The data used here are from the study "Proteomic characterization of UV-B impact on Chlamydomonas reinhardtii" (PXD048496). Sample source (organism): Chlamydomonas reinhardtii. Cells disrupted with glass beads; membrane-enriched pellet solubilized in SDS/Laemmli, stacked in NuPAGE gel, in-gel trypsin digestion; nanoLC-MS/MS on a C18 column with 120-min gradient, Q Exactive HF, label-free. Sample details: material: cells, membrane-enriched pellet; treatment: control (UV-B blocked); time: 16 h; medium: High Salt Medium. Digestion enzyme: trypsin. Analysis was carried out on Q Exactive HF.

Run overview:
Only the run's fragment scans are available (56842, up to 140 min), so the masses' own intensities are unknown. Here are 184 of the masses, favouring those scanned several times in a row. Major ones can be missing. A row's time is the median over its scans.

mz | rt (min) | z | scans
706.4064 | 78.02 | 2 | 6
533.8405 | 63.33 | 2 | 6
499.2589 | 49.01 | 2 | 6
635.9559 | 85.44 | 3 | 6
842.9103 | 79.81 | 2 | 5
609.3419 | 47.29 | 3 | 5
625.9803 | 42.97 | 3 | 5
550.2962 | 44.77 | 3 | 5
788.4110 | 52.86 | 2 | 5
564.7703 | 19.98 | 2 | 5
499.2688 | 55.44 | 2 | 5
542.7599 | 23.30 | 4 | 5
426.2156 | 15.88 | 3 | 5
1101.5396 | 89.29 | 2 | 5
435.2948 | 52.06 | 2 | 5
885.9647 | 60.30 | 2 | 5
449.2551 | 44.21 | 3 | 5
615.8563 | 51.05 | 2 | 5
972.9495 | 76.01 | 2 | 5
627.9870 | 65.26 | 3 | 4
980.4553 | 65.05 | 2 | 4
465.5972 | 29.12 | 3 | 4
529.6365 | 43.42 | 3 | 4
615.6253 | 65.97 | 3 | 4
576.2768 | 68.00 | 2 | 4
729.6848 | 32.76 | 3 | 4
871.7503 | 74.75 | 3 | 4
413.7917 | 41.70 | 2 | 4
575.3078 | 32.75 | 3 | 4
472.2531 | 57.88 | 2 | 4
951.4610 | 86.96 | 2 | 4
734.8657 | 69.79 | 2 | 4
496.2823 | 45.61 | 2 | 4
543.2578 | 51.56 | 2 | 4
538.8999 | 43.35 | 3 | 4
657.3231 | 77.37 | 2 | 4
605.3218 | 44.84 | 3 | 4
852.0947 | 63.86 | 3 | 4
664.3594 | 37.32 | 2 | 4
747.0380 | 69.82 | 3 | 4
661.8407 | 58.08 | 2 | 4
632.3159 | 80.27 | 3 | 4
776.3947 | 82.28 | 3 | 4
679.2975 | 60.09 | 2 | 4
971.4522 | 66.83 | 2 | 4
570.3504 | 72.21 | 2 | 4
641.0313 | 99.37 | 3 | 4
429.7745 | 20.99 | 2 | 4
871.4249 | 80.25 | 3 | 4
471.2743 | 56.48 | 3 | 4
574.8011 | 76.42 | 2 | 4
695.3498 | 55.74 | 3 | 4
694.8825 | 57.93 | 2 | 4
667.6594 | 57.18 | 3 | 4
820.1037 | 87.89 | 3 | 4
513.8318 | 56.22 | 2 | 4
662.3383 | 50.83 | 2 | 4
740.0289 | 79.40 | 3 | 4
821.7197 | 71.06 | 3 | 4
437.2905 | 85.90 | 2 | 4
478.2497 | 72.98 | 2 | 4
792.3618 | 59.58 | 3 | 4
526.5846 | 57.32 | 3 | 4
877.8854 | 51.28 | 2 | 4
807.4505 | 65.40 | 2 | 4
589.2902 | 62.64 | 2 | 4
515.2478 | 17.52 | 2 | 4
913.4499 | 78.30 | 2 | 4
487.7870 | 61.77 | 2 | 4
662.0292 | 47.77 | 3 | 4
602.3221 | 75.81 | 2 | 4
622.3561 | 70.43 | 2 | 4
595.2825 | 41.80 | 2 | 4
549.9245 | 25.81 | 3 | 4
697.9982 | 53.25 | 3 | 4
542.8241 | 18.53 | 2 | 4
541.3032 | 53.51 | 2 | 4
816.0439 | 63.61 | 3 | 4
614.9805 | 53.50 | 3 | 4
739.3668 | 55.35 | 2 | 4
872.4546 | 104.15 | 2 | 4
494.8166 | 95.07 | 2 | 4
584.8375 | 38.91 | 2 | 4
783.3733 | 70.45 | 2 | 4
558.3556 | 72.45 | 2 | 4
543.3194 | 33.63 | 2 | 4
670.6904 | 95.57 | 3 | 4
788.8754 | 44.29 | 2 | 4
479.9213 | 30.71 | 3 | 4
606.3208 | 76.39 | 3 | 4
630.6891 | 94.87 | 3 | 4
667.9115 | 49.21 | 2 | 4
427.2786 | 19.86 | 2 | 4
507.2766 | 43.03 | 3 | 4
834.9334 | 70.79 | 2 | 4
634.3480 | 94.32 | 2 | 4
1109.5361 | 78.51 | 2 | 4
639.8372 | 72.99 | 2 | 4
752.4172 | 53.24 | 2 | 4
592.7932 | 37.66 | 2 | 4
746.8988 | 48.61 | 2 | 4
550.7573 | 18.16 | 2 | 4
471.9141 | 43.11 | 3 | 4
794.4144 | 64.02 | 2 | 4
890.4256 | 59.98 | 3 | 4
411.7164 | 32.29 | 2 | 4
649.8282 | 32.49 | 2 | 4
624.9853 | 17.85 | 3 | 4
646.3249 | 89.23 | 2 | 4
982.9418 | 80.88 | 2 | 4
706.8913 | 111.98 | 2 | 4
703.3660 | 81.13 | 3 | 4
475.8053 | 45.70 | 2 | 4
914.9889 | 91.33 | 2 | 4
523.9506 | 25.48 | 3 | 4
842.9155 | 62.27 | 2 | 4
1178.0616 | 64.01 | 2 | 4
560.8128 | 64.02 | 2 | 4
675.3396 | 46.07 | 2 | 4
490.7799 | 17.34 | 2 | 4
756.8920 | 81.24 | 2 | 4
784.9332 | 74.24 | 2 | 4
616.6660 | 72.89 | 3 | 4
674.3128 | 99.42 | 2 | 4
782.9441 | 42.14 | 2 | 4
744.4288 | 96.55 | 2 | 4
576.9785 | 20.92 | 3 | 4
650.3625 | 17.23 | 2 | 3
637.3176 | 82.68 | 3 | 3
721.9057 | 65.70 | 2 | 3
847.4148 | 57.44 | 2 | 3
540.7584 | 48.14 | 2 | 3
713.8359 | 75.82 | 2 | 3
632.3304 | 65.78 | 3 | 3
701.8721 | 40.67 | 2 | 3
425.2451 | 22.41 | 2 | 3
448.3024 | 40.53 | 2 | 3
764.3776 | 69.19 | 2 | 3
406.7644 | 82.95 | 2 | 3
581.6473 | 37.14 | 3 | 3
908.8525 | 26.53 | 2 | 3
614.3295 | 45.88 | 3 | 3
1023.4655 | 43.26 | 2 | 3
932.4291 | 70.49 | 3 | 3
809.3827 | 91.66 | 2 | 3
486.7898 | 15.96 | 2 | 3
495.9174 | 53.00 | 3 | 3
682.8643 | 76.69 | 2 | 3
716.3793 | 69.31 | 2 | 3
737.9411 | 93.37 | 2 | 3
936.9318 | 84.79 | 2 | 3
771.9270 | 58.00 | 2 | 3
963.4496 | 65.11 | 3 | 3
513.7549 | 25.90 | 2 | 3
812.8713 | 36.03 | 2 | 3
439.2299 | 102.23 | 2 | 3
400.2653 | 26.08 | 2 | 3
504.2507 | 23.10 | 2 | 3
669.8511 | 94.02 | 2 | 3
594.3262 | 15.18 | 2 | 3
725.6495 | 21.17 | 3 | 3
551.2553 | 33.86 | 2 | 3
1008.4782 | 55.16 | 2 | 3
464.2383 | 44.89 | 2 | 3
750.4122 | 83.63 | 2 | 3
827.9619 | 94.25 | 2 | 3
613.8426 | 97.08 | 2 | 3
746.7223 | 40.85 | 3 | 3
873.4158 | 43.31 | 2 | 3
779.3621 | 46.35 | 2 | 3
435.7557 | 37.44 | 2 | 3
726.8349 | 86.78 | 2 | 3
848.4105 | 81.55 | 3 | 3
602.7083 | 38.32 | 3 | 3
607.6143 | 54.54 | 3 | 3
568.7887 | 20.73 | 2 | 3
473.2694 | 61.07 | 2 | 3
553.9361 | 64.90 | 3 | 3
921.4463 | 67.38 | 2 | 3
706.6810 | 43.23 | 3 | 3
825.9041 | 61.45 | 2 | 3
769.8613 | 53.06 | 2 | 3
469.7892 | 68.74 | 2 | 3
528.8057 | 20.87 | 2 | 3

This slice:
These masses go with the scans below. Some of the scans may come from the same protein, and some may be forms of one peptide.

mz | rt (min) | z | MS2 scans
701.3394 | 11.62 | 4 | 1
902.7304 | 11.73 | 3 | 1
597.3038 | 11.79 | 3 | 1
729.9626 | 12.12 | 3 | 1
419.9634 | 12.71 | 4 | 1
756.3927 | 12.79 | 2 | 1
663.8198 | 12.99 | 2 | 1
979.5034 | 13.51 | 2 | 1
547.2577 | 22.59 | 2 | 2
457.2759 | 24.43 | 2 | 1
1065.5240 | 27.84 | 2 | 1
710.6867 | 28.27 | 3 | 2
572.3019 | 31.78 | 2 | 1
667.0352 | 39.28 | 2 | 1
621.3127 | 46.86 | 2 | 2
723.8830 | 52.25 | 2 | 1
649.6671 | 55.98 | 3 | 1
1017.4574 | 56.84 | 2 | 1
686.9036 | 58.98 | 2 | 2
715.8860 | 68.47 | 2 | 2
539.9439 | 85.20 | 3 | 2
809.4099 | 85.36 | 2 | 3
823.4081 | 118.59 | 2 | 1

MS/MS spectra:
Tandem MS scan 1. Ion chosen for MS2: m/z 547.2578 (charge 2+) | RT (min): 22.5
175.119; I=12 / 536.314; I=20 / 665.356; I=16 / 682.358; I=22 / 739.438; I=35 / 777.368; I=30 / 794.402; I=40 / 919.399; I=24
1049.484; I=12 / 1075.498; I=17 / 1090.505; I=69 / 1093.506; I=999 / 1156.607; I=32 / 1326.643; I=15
Peptide: C(+39.99)REEFLTR (confidence 40%); alternatively other (confidence 60%)
From: Ribosomal protein L21 (CHLRE_06g278135v5, A0A2K3DNY1), if the peptide is right
Fragment matches: 175.119 (y1), 536.314 (y4), 665.356 (y5), 794.402 (y6), 919.399 (b7), 777.368 (y6-NH3), 1093.506 (parent)

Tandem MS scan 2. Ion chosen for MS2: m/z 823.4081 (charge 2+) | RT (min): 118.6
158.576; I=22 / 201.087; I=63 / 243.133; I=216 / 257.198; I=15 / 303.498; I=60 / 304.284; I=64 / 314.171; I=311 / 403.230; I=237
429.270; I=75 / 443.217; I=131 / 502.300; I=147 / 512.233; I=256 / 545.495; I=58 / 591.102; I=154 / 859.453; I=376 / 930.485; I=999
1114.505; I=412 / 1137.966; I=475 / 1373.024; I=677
Peptide: (+27.99)-TIAEC(+57.02)LADELVNAAK (confidence 85%); alternatively other (confidence 15%)
From: Small ribosomal subunit protein uS7 domain-containing protein (CHLRE_06g290950v5, A0A2K3DQA6)
Fragment matches: 403.230 (y4), 502.300 (y5), 859.453 (y8), 930.485 (y9), 243.133 (b2), 314.171 (b3), 443.217 (b4), 201.087 (int(AE))

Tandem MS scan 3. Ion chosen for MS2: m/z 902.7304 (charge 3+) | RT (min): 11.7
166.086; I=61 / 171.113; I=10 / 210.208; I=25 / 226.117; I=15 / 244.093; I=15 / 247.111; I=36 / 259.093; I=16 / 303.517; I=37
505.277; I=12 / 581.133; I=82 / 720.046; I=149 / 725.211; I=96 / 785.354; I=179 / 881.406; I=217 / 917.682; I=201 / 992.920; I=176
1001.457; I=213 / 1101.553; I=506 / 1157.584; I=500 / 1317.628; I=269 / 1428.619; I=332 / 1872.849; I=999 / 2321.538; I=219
Peptide: VM(+15.99)GSANEEPAEEETDGSDQVQRPSK (confidence 60%); alternatively other (confidence 40%)
From: Paf1 complex component (CHLRE_12g520250v5, A0A2K3D431), if the peptide is right
Fragment matches: 1101.553 (y10), 1317.628 (y12), 1872.849 (y17), 1001.457 (y18²⁺), 247.111 (b2), 244.093 (int(NE)), 259.093 (int(EE))

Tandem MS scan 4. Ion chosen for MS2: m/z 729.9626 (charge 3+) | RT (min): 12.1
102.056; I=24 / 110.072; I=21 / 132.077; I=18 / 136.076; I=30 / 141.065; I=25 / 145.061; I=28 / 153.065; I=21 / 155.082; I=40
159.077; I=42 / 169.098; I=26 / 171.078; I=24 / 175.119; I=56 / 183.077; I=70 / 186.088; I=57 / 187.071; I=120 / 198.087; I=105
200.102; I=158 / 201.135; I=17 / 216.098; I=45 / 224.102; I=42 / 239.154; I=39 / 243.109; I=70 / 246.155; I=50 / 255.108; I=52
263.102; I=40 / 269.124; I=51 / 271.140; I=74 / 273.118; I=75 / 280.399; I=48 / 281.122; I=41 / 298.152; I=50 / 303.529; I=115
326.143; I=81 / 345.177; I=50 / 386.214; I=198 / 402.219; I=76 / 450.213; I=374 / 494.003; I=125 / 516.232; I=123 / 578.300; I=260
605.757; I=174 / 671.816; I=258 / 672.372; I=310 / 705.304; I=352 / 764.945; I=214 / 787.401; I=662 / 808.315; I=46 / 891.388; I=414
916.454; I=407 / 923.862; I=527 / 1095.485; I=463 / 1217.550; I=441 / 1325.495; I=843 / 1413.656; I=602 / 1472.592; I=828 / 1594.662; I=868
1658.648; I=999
Peptide: GSAGAGEGEFDDDEDSAKGM(+15.99)AR (confidence 99%)
From: Importin N-terminal domain-containing protein (CHLRE_02g097250v5, A0A2K3E212)
Fragment matches: 175.119 (y1), 246.155 (y2), 450.213 (y4), 578.300 (y5), 1095.485 (y10), 605.757 (y11²⁺), 1472.592 (y13), 1658.648 (y15), 145.061 (b2), 216.098 (b3), 273.118 (b4), 386.214 (y4-CH4SO), 787.401 (y8-CH4SO), 916.454 (y9-CH4SO), 1594.662 (y15-CH4SO), 198.087 (b3-H2O), 255.108 (b4-H2O), 326.143 (b5-H2O), 186.088 (int(GAG)), 200.102 (int(AGA)), 102.056 (immonium E)

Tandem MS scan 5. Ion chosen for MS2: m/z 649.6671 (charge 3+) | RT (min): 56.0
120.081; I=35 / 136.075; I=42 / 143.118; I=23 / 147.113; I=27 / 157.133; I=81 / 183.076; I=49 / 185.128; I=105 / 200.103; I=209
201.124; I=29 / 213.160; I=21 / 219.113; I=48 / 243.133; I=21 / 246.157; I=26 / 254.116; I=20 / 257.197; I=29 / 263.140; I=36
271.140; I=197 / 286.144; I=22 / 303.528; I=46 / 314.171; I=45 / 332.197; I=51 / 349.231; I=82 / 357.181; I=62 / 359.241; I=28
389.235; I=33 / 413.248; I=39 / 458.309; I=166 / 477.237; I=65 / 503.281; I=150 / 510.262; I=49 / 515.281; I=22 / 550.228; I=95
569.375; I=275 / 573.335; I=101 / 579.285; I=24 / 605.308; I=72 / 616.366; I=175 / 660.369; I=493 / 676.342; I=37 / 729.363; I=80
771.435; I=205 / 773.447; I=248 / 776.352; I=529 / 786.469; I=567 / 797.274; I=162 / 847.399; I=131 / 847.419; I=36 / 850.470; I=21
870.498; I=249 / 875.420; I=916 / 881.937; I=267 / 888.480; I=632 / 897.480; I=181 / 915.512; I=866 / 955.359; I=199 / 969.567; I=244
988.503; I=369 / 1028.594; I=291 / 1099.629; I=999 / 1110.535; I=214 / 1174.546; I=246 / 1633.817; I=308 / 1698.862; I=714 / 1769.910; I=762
Peptide: LAELDRM(+15.99)DVDLSDVLAR (confidence 99%)
From: CGL160/ATPI domain-containing protein (CHLRE_01g049600v5, A0A2K3E7Y5)
Fragment matches: 246.157 (y2), 359.241 (y3), 458.309 (y4), 573.335 (y5), 660.369 (y6), 773.447 (y7), 888.480 (y8), 1633.817 (y14), 881.937 (y15²⁺), 185.128 (b2), 314.171 (b3), 1174.546 (b10), 1698.862 (y15-CH4SO), 1769.910 (y16-CH4SO), 157.133 (a2)

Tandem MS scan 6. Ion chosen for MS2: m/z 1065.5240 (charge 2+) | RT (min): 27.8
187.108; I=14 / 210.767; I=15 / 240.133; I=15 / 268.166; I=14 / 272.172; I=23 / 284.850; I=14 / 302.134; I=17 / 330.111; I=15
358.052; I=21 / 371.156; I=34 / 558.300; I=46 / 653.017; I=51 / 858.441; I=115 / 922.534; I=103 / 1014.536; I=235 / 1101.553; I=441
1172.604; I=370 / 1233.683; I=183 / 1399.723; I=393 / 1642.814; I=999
Peptide: SVDSVGGEGGLASGVNSVASQPR (confidence 90%)
From: CGL160/ATPI domain-containing protein (CHLRE_01g049600v5, A0A2K3E7Y5)
Fragment matches: 272.172 (y2), 558.300 (y5), 858.441 (y8), 1014.536 (y10), 1172.604 (y12), 1399.723 (y15), 1642.814 (y18), 187.108 (b2), 302.134 (b3), 371.156 (b4-H2O)

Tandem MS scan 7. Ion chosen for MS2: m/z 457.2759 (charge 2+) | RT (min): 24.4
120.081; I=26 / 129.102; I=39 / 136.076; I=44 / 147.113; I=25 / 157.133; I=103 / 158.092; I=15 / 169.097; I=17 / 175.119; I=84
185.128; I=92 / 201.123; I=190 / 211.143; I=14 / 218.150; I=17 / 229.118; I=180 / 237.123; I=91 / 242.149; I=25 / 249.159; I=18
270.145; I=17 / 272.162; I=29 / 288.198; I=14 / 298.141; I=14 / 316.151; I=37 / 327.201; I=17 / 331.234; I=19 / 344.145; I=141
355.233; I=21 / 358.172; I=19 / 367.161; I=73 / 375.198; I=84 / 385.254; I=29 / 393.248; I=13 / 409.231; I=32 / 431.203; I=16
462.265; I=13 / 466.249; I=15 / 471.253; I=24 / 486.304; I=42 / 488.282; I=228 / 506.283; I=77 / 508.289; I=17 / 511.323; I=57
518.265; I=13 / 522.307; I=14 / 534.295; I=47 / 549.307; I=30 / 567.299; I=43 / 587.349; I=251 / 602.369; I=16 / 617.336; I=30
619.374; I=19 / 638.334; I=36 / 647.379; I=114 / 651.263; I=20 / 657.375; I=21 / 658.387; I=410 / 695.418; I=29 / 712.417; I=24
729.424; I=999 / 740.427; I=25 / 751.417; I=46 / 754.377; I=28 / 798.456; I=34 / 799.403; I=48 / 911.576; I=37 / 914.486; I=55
Peptide: ALAAVLAER (confidence 99%)
From: RNA-editing substrate-binding complex 6 protein domain-containing protein (CHLRE_09g386200v5, A0A2K3DCD9)
Fragment matches: 175.119 (y1), 375.198 (y3), 488.282 (y4), 587.349 (y5), 658.387 (y6), 729.424 (y7), 185.128 (b2), 327.201 (b4), 158.092 (y1-NH3), 358.172 (y3-NH3), 471.253 (y4-NH3), 157.133 (a2), 242.149 (int(AAV)), 355.233 (int(LAAV))

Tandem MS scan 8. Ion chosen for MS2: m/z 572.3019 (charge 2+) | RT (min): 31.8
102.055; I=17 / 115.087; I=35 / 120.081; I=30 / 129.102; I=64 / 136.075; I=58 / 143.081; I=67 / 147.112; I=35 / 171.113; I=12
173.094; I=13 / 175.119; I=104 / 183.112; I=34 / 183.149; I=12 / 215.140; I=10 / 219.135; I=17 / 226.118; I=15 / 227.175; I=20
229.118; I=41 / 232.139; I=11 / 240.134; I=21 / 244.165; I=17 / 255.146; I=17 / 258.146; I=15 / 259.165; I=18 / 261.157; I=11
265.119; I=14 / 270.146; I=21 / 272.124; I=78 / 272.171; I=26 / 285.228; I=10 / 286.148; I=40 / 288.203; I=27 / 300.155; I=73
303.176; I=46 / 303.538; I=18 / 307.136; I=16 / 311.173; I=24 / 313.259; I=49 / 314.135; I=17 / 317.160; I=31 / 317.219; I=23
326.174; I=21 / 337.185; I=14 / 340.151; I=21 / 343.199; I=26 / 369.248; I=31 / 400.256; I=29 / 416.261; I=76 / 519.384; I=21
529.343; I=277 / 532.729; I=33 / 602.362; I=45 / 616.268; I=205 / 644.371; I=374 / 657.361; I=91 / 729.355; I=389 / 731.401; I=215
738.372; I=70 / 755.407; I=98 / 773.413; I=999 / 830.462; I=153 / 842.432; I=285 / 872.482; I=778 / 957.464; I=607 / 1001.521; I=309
Peptide: AAEVEDLLQR (confidence 99%)
From: Uncharacterized protein (CHLRE_06g280900v5, A8J213)
Fragment matches: 175.119 (y1), 303.176 (y2), 416.261 (y3), 529.343 (y4), 644.371 (y5), 773.413 (y6), 872.482 (y7), 1001.521 (y8), 143.081 (b2), 272.124 (b3), 286.148 (y2-NH3), 755.407 (y6-H2O), 115.087 (a2), 227.175 (int(LL)), 229.118 (int(EV)), 300.155 (int(AEV)), 102.055 (immonium E)

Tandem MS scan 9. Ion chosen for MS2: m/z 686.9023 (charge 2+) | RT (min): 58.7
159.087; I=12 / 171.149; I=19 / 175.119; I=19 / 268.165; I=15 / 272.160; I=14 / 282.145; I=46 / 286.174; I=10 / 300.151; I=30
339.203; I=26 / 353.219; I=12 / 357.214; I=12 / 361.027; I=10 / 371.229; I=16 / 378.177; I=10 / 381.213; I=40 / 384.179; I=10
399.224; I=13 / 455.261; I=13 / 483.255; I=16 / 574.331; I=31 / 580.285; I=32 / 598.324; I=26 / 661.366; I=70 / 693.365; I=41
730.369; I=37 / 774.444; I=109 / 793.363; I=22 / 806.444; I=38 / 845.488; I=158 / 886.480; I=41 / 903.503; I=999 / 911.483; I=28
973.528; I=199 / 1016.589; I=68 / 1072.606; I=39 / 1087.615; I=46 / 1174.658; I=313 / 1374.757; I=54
Peptide: VVSALPLLGQGYR (confidence 99%)
From: RNA-editing substrate-binding complex 6 protein domain-containing protein (CHLRE_09g386200v5, A0A2K3DCD9)
Fragment matches: 175.119 (y1), 580.285 (y5), 693.365 (y6), 806.444 (y7), 903.503 (y8), 1016.589 (y9), 1087.615 (y10), 1174.658 (y11), 286.174 (b3), 357.214 (b4), 378.177 (y3-NH3), 886.480 (y8-NH3), 268.165 (b3-H2O), 339.203 (b4-H2O), 171.149 (a2), 272.160 (int(SAL)), 371.229 (int(VSAL))

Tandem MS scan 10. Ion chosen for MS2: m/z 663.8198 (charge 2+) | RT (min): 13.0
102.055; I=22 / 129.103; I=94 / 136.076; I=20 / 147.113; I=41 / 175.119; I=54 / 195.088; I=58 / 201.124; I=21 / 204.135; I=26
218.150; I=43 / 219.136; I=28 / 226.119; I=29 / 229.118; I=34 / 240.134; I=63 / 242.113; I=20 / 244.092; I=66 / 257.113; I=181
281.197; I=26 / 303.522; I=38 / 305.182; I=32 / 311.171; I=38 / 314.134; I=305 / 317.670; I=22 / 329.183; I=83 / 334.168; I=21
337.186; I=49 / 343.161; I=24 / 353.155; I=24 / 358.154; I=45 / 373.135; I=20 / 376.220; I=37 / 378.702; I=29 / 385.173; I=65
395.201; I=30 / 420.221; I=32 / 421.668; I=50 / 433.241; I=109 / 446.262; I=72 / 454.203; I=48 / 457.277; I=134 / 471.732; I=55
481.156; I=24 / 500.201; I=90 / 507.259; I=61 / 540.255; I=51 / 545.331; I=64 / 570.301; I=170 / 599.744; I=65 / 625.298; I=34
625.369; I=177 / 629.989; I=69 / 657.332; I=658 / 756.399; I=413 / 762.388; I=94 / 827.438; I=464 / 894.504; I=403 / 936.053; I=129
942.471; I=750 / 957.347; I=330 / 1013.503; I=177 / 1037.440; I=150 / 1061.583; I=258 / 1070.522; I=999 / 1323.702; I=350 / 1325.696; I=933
Peptide: (+27.99)-EVGADAVSHGATGK (confidence 90%)
From: argininosuccinate synthase (CHLRE_09g416050v5, A8J506)
Fragment matches: 147.113 (y1), 204.135 (y2), 305.182 (y3), 376.220 (y4), 433.241 (y5), 570.301 (y6), 657.332 (y7), 756.399 (y8), 378.702 (y8²⁺), 827.438 (y9), 942.471 (y10), 471.732 (y10²⁺), 1013.503 (y11), 507.259 (y11²⁺), 1070.522 (y12), 257.113 (b2), 314.134 (b3), 385.173 (b4), 500.201 (b5), 129.103 (y1-H2O), 229.118 (a2), 195.088 (int(HG)), 244.092 (int(GAD)), 343.161 (int(VGAD)), 353.155 (int(SHGA)), 395.201 (int(AVSH)), 102.055 (immonium E)

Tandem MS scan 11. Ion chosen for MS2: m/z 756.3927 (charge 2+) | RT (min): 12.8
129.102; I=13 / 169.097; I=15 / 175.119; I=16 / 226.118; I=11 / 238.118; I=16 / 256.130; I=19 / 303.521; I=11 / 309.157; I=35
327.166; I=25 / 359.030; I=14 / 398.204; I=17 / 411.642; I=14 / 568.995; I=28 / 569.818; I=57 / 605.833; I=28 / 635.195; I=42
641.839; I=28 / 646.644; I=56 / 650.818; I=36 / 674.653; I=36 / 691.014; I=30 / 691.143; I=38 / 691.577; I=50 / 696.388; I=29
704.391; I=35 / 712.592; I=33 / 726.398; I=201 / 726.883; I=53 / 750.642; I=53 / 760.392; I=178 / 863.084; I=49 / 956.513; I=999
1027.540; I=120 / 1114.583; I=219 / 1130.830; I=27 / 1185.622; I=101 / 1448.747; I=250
Peptide: SAAPASAPVPTTASQR (confidence 90%)
From: Myosin motor domain-containing protein (CHLRE_09g416250v5, A0A2K3DG07)
Fragment matches: 175.119 (y1), 760.392 (y7), 956.513 (y9), 1114.583 (y11), 1185.622 (y12), 641.839 (y13²⁺), 327.166 (b4), 398.204 (b5), 309.157 (b4-H2O), 169.097 (int(AP)), 238.118 (int(PAS-H2O)), 256.130 (int(PAS))

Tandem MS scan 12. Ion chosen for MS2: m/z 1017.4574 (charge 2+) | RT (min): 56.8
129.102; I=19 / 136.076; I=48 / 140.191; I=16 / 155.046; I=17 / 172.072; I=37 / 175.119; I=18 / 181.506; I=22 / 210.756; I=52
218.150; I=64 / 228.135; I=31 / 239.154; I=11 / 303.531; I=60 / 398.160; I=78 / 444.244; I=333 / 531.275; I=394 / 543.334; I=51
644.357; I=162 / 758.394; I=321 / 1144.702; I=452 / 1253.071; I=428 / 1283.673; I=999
Peptide: GNYDADDPIWENISPEAK (confidence 90%)
From: Protein kinase domain-containing protein (CHLRE_10g457700v5, A0A2K3DBM5)
Fragment matches: 218.150 (y2), 444.244 (y4), 531.275 (y5), 644.357 (y6), 758.394 (y7), 1283.673 (y11), 172.072 (b2), 129.102 (y1-H2O), 155.046 (b2-NH3), 228.135 (int(NI)), 136.076 (immonium Y)

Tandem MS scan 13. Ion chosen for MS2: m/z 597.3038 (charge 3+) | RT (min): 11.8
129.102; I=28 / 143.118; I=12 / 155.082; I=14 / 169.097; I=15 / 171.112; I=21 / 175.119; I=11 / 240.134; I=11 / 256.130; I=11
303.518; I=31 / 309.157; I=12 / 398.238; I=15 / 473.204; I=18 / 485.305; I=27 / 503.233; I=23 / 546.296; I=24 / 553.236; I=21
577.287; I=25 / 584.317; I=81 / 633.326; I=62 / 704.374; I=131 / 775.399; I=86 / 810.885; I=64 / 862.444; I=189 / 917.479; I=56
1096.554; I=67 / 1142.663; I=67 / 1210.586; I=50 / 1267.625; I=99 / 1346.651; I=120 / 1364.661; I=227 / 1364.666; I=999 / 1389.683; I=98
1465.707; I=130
Peptide: VAGPTPGGGPHSAASGSGIGR (confidence 99%)
From: Myosin motor domain-containing protein (CHLRE_09g416250v5, A0A2K3DG07)
Fragment matches: 175.119 (y1), 546.296 (y6), 633.326 (y7), 704.374 (y8), 775.399 (y9), 862.444 (y10), 1096.554 (y12), 577.287 (y13²⁺), 1210.586 (y14), 1267.625 (y15), 1364.666 (y16), 1465.707 (y17), 171.112 (b2), 1346.651 (y16-H2O), 143.118 (a2), 155.082 (int(GP)), 256.130 (int(GPT)), 503.233 (int(PGGGPH))

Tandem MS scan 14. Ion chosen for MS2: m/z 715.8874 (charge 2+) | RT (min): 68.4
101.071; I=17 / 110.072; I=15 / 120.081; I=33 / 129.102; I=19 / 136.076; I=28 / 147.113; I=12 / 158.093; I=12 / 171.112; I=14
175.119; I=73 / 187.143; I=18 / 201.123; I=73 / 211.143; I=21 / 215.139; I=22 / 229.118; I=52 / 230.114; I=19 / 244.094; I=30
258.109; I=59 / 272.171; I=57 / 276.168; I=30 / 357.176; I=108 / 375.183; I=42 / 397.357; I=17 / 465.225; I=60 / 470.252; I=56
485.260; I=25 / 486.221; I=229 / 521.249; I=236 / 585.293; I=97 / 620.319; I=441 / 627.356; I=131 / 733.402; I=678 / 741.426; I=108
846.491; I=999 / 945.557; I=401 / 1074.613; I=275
Peptide: DIQEVLLVGGMTR (confidence 99%)
From: Uncharacterized protein (CHLRE_09g393200v5, A0A2K3DDD4)
Fragment matches: 175.119 (y1), 276.168 (y2), 521.249 (y5), 620.319 (y6), 733.402 (y7), 846.491 (y8), 945.557 (y9), 1074.613 (y10), 229.118 (b2), 357.176 (b3), 486.221 (b4), 585.293 (b5), 158.093 (y1-NH3), 201.123 (a2), 230.114 (int(QE-CO)), 258.109 (int(QE)), 101.071 (immonium Q)

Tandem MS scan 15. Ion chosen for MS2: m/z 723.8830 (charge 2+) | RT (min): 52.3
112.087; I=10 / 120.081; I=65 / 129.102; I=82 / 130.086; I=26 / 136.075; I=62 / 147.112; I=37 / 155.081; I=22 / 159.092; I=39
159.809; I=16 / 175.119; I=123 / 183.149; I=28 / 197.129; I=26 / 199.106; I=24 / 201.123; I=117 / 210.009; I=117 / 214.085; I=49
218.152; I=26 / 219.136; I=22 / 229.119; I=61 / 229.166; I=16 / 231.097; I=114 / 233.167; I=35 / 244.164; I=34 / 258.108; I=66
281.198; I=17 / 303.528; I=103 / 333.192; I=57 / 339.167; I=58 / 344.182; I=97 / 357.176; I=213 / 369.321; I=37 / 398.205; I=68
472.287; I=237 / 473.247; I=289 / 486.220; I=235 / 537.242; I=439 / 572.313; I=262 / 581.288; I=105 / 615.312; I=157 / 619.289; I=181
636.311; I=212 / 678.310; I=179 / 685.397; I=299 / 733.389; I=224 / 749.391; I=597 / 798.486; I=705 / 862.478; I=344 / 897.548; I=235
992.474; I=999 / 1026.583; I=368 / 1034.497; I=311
Compared with scan 14, the neutral mass is about 15.99 Da heavier. Shared peaks include that scan's b2, b3, b4 and y1. Moved by the same mass: that scan's y5 to 537.242, y6 to 636.311, y7 to 749.391, y8 to 862.478.
Peptide: DIQEVLLVGGM(+15.99)TR (confidence 99%)
From: Uncharacterized protein (CHLRE_09g393200v5, A0A2K3DDD4)
Fragment matches: 175.119 (y1), 537.242 (y5), 636.311 (y6), 749.391 (y7), 862.478 (y8), 229.119 (b2), 357.176 (b3), 486.220 (b4), 473.247 (y5-CH4SO), 572.313 (y6-CH4SO), 619.289 (y6-NH3), 685.397 (y7-CH4SO), 798.486 (y8-CH4SO), 897.548 (y9-CH4SO), 339.167 (b3-H2O), 201.123 (a2), 112.087 (immonium R-NH3)

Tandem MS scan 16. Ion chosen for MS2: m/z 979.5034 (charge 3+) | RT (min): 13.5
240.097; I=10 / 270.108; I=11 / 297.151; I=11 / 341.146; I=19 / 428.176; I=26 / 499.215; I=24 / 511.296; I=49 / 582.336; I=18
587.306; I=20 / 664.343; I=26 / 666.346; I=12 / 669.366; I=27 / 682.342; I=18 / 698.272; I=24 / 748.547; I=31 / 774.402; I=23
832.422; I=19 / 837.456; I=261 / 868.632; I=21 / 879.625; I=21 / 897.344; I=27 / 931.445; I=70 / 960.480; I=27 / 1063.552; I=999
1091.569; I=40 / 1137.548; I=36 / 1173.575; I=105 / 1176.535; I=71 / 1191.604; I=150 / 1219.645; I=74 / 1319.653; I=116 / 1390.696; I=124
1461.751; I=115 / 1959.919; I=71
Peptide: EQAKPQPAQLQQQAAQQPEPASAPAPAR (confidence 90%)
From: Uncharacterized protein (CHLRE_07g329000v5, A8IHE9)
Fragment matches: 511.296 (y5), 582.336 (y6), 669.366 (y7), 837.456 (y9), 1063.552 (y11), 1191.604 (y12), 1319.653 (y13), 1390.696 (y14), 1461.751 (y15), 682.342 (b6), 1091.569 (b10), 1219.645 (b11), 587.306 (y12-H2O²⁺), 240.097 (b2-H2O), 664.343 (b6-H2O), 832.422 (b8-H2O), 960.480 (b9-H2O)

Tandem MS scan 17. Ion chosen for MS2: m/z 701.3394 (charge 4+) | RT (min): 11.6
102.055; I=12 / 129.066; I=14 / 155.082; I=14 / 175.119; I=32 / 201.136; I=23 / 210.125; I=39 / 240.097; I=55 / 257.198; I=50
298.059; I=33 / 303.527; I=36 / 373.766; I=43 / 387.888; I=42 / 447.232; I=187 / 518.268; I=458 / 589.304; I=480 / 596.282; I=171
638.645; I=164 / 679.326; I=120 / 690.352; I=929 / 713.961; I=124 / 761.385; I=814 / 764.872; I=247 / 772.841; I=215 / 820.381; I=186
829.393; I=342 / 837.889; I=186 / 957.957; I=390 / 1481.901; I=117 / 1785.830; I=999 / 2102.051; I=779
Peptide: KLEPIEEDTAHHGAEQQQATAAGSQR (confidence 90%)
From: Fcf2 pre-rRNA processing C-terminal domain-containing protein (CHLRE_03g194150v5, A8IWK7)
Fragment matches: 175.119 (y1), 447.232 (y4), 518.268 (y5), 589.304 (y6), 690.352 (y7), 761.385 (y8), 764.872 (b14²⁺), 829.393 (b15²⁺), 1785.830 (b16), 638.645 (b17³⁺), 820.381 (b15-H2O²⁺), 129.066 (int(GA)), 102.055 (immonium E)

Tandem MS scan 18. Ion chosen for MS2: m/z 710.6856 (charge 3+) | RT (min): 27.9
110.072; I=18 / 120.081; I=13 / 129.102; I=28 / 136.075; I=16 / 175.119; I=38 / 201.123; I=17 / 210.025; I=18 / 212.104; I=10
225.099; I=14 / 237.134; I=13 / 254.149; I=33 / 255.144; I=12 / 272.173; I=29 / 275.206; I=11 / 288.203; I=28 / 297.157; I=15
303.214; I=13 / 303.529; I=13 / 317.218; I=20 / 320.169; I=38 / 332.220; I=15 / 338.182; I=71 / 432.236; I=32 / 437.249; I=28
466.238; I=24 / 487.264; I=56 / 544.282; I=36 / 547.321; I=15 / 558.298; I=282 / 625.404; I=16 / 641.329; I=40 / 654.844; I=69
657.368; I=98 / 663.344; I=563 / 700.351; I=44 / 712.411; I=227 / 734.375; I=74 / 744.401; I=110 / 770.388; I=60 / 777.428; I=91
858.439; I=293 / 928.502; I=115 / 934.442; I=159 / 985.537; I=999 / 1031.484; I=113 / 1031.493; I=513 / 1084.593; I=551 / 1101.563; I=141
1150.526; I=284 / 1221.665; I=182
The same neutral mass as scan 6, at another charge and at about the same time. The peaks in common include that scan's y2, y5 and y8.
Peptide: SVDSVGGEGGLASGVNSVASQPR (confidence 90%)
From: CGL160/ATPI domain-containing protein (CHLRE_01g049600v5, A0A2K3E7Y5)
Fragment matches: 175.119 (y1), 272.173 (y2), 487.264 (y4), 558.298 (y5), 657.368 (y6), 744.401 (y7), 858.439 (y8), 1101.563 (y11), 255.144 (y2-NH3), 663.344 (y14-NH3²⁺)
Probably co-isolated: LSHVGNVNLAELR, 2+, precursor 711.40. Ions: 201.123 (b2), 288.203 (y2), 338.182 (b3), 437.249 (b4), 985.537 (y9), 1221.665 (y11)

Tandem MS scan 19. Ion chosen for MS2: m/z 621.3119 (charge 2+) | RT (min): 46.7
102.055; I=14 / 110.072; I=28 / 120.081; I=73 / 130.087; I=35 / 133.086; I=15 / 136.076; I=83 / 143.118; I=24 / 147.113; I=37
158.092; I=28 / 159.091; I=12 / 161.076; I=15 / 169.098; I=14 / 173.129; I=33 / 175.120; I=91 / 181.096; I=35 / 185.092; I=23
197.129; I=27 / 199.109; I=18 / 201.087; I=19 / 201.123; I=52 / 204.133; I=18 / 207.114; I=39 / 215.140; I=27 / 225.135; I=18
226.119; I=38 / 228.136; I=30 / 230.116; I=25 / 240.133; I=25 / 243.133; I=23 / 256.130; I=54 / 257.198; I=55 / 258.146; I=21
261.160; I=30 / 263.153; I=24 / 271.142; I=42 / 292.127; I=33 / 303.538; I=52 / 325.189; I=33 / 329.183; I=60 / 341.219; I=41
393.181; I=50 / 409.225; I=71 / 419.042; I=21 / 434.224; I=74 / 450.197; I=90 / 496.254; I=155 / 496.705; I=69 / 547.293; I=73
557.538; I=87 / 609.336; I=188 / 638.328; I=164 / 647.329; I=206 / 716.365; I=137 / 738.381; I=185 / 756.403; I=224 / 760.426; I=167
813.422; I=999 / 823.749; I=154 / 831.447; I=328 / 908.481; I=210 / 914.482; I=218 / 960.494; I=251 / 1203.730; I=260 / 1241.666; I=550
Peptide: EPTTGFLSFSR (confidence 99%)
From: CGL160/ATPI domain-containing protein (CHLRE_01g049600v5, A0A2K3E7Y5)
Fragment matches: 175.120 (y1), 409.225 (y3), 496.254 (y4), 609.336 (y5), 756.403 (y6), 813.422 (y7), 914.482 (y8), 158.092 (y1-NH3), 738.381 (y6-H2O), 102.055 (a1), 199.109 (a2), 120.081 (immonium F)

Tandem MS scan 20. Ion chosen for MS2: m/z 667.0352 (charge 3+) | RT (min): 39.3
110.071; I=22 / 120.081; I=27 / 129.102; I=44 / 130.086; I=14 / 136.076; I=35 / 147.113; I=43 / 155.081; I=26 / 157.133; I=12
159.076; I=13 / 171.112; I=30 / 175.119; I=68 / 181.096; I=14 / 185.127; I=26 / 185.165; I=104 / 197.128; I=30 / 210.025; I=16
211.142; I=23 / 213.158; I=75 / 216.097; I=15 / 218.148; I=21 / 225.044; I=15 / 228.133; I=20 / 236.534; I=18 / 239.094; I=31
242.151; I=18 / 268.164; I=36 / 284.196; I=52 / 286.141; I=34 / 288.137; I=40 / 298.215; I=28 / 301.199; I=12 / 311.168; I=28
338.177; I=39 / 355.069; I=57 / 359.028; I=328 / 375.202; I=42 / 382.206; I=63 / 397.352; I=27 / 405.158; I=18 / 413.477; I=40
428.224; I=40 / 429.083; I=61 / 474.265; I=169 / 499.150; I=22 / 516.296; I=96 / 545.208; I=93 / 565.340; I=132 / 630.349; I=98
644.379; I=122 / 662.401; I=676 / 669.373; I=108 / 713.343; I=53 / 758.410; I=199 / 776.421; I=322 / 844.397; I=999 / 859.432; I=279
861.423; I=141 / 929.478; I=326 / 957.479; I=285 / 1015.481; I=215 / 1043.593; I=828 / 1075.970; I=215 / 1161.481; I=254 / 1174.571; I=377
Peptide: LVALLADKDEATNAVVAER as its M+1 isotope (confidence 80%); alternatively other (confidence 20%)
From: E3 ubiquitin protein ligase (CHLRE_14g625802v5, A0A2K3CYB9), if the peptide is right
Fragment matches: 175.119 (y1), 375.202 (y3), 474.265 (y4), 644.379 (y6), 758.410 (y7), 1174.571 (y11), 213.158 (b2), 284.196 (b3), 185.165 (a2)

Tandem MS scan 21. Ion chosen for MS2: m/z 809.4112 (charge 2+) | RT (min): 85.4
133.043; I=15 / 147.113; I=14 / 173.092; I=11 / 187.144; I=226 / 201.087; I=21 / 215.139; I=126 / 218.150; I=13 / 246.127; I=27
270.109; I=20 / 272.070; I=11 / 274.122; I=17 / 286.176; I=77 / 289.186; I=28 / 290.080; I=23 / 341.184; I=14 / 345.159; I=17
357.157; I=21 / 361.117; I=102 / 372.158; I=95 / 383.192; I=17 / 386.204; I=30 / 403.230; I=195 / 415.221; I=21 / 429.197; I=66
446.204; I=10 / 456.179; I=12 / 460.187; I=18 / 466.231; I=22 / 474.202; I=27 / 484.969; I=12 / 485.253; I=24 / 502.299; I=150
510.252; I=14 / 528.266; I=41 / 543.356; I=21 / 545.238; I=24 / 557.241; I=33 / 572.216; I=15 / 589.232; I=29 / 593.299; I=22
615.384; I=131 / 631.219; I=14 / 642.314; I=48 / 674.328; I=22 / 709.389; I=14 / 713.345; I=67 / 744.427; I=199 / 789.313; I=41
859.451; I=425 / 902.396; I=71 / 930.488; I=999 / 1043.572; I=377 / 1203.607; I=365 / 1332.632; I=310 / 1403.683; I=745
Against scan 2, the neutral mass is about 27.99 Da lighter. The peaks in common include that scan's y4, y5, y8 and y9. Shifted by that mass: scan 2's b2 to 215.139, b3 to 286.176, b4 to 415.221.
Peptide: TIAEC(+57.02)LADELVNAAK (confidence 99%)
From: Small ribosomal subunit protein uS7 domain-containing protein (CHLRE_06g290950v5, A0A2K3DQA6)
Fragment matches: 147.113 (y1), 218.150 (y2), 289.186 (y3), 403.230 (y4), 502.299 (y5), 615.384 (y6), 744.427 (y7), 859.451 (y8), 930.488 (y9), 1043.572 (y10), 1203.607 (y11), 1403.683 (y13), 215.139 (b2), 286.176 (b3), 415.221 (b4), 386.204 (y4-NH3), 593.299 (y11-H2O²⁺), 557.241 (b5-H2O), 187.144 (a2), 173.092 (int(AE-CO)), 201.087 (int(AE)), 246.127 (int(C(+57.02)L-CO)), 272.070 (int(EC(+57.02)-H2O)), 274.122 (int(C(+57.02)L)), 290.080 (int(EC(+57.02))), 345.159 (int(C(+57.02)LA)), 361.117 (int(AEC(+57.02))), 429.197 (int(LADE)), 460.187 (int(C(+57.02)LAD)), 474.202 (int(IAEC(+57.02))), 133.043 (immonium C(cam))

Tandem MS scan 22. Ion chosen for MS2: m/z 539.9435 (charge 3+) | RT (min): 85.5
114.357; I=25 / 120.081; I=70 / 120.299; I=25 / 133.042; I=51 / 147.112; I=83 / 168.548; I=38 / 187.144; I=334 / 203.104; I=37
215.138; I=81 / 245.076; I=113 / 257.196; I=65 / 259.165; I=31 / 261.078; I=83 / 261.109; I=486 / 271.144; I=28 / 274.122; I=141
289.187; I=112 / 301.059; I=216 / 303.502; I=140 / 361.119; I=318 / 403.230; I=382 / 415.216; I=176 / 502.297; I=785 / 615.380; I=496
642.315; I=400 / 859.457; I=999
Same neutral mass as scan 21, in a different charge state and at about the same time. Recurring here: scan 21's b2, b4, y1, y3, y4, y5, y6 and y8.
Peptide: TIAEC(+57.02)LADELVNAAK (confidence 99%)
From: Small ribosomal subunit protein uS7 domain-containing protein (CHLRE_06g290950v5, A0A2K3DQA6)
Fragment matches: 147.112 (y1), 289.187 (y3), 403.230 (y4), 502.297 (y5), 615.380 (y6), 859.457 (y8), 215.138 (b2), 415.216 (b4), 187.144 (a2), 245.076 (int(DE)), 274.122 (int(C(+57.02)L)), 361.119 (int(AEC(+57.02))), 133.042 (immonium C(cam))

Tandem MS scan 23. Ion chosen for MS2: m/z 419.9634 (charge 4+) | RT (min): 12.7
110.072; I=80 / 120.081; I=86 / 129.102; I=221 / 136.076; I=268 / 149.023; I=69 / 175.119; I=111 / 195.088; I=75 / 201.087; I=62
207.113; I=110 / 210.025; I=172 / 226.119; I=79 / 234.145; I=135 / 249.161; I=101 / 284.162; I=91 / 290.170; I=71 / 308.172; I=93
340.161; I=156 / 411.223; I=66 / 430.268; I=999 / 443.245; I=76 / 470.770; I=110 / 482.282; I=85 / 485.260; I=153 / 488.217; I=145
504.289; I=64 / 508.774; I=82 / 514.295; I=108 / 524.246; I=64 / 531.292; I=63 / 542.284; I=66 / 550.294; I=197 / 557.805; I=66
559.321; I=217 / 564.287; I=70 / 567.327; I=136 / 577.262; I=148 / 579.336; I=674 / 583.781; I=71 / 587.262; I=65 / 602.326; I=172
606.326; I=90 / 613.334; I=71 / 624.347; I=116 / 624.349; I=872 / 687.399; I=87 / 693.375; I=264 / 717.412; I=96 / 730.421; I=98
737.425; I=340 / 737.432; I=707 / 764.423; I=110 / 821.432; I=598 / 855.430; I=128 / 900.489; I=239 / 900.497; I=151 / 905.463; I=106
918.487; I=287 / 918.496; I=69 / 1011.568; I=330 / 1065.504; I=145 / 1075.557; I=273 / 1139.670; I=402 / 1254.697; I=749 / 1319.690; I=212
Peptide: M(+15.99)KETAEAYLGHPVSK (confidence 99%)
From: Uncharacterized protein (CHLRE_09g393200v5, A0A2K3DDD4)
Fragment matches: 234.145 (y2), 430.268 (y4), 567.327 (y5), 624.347 (y6), 737.432 (y7), 900.497 (y8), 577.262 (b5), 129.102 (y1-H2O), 550.294 (y5-NH3), 542.284 (y10-NH3²⁺), 488.217 (b4-H2O), 284.162 (int(PVS)), 308.172 (int(LGH)), 110.072 (immonium H), 136.076 (immonium Y)
Probably co-isolated: KKGEPFAPGANPLHGR, 4+, precursor 419.73. Ions: 175.119 (y1), 482.282 (y4), 579.336 (y5), 764.423 (y7), 918.496 (y9)

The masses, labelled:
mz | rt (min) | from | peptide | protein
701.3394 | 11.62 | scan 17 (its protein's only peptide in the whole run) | KLEPIEEDTAHHGAEQQQATAAGSQR | Fcf2 pre-rRNA processing C-terminal domain-containing protein (A8IWK7) (rests on one peptide)
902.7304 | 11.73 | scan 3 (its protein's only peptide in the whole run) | VM(+15.99)GSANEEPAEEETDGSDQVQRPSK (uncertain) | Paf1 complex component (A0A2K3D431), if the peptide is right (rests on one peptide)
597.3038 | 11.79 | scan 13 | VAGPTPGGGPHSAASGSGIGR | Myosin motor domain-containing protein (A0A2K3DG07)
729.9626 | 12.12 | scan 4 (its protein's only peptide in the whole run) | GSAGAGEGEFDDDEDSAKGM(+15.99)AR | Importin N-terminal domain-containing protein (A0A2K3E212) (rests on one peptide)
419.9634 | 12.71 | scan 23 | M(+15.99)KETAEAYLGHPVSK | Uncharacterized protein (A0A2K3DDD4)
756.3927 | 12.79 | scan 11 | SAAPASAPVPTTASQR | Myosin motor domain-containing protein (A0A2K3DG07)
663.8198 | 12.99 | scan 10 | (+27.99)-EVGADAVSHGATGK | argininosuccinate synthase (A8J506)
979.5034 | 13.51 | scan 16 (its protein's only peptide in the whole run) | EQAKPQPAQLQQQAAQQPEPASAPAPAR | Uncharacterized protein (A8IHE9) (rests on one peptide)
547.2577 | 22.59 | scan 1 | C(+39.99)REEFLTR (only a guess) | Ribosomal protein L21 (A0A2K3DNY1), if the peptide is right
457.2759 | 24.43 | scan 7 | ALAAVLAER | RNA-editing substrate-binding complex 6 protein domain-containing protein (A0A2K3DCD9)
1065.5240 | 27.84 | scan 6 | SVDSVGGEGGLASGVNSVASQPR | CGL160/ATPI domain-containing protein (A0A2K3E7Y5)
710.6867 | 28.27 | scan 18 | SVDSVGGEGGLASGVNSVASQPR | CGL160/ATPI domain-containing protein (A0A2K3E7Y5)
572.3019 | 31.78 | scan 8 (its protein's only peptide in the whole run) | AAEVEDLLQR | Uncharacterized protein (A8J213) (rests on one peptide)
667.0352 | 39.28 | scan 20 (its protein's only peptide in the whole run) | LVALLADKDEATNAVVAER as its M+1 isotope (uncertain) | E3 ubiquitin protein ligase (A0A2K3CYB9), if the peptide is right (rests on one peptide)
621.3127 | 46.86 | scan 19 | EPTTGFLSFSR | CGL160/ATPI domain-containing protein (A0A2K3E7Y5)
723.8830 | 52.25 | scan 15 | DIQEVLLVGGM(+15.99)TR | Uncharacterized protein (A0A2K3DDD4)
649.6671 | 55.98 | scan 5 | LAELDRM(+15.99)DVDLSDVLAR | CGL160/ATPI domain-containing protein (A0A2K3E7Y5)
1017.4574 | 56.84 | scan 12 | GNYDADDPIWENISPEAK | Protein kinase domain-containing protein (A0A2K3DBM5)
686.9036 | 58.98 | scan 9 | VVSALPLLGQGYR | RNA-editing substrate-binding complex 6 protein domain-containing protein (A0A2K3DCD9)
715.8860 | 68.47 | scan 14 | DIQEVLLVGGMTR | Uncharacterized protein (A0A2K3DDD4)
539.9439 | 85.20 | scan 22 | TIAEC(+57.02)LADELVNAAK | Small ribosomal subunit protein uS7 domain-containing protein (A0A2K3DQA6)
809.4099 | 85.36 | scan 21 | TIAEC(+57.02)LADELVNAAK | Small ribosomal subunit protein uS7 domain-containing protein (A0A2K3DQA6)
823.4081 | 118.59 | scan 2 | (+27.99)-TIAEC(+57.02)LADELVNAAK | Small ribosomal subunit protein uS7 domain-containing protein (A0A2K3DQA6)

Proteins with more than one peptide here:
- Scans 5, 6, 18 and 19: 3 peptides of CGL160/ATPI domain-containing protein (CHLRE_01g049600v5, A0A2K3E7Y5). These scans cover residues 139-166 and 311-333 of its 388 residues.
- Scans 7 and 9: 2 peptides of RNA-editing substrate-binding complex 6 protein domain-containing protein (CHLRE_09g386200v5, A0A2K3DCD9). These scans cover residues 274-282 and 630-642 of its 689 residues.
- Scans 11 and 13: 2 peptides of Myosin motor domain-containing protein (CHLRE_09g416250v5, A0A2K3DG07). These scans cover residues 1321-1336 and 1437-1457 of its 1495 residues.
- Scans 14, 15 and 23: 2 peptides of Uncharacterized protein (CHLRE_09g393200v5, A0A2K3DDD4). These scans cover residues 161-175 and 365-377 of its 663 residues.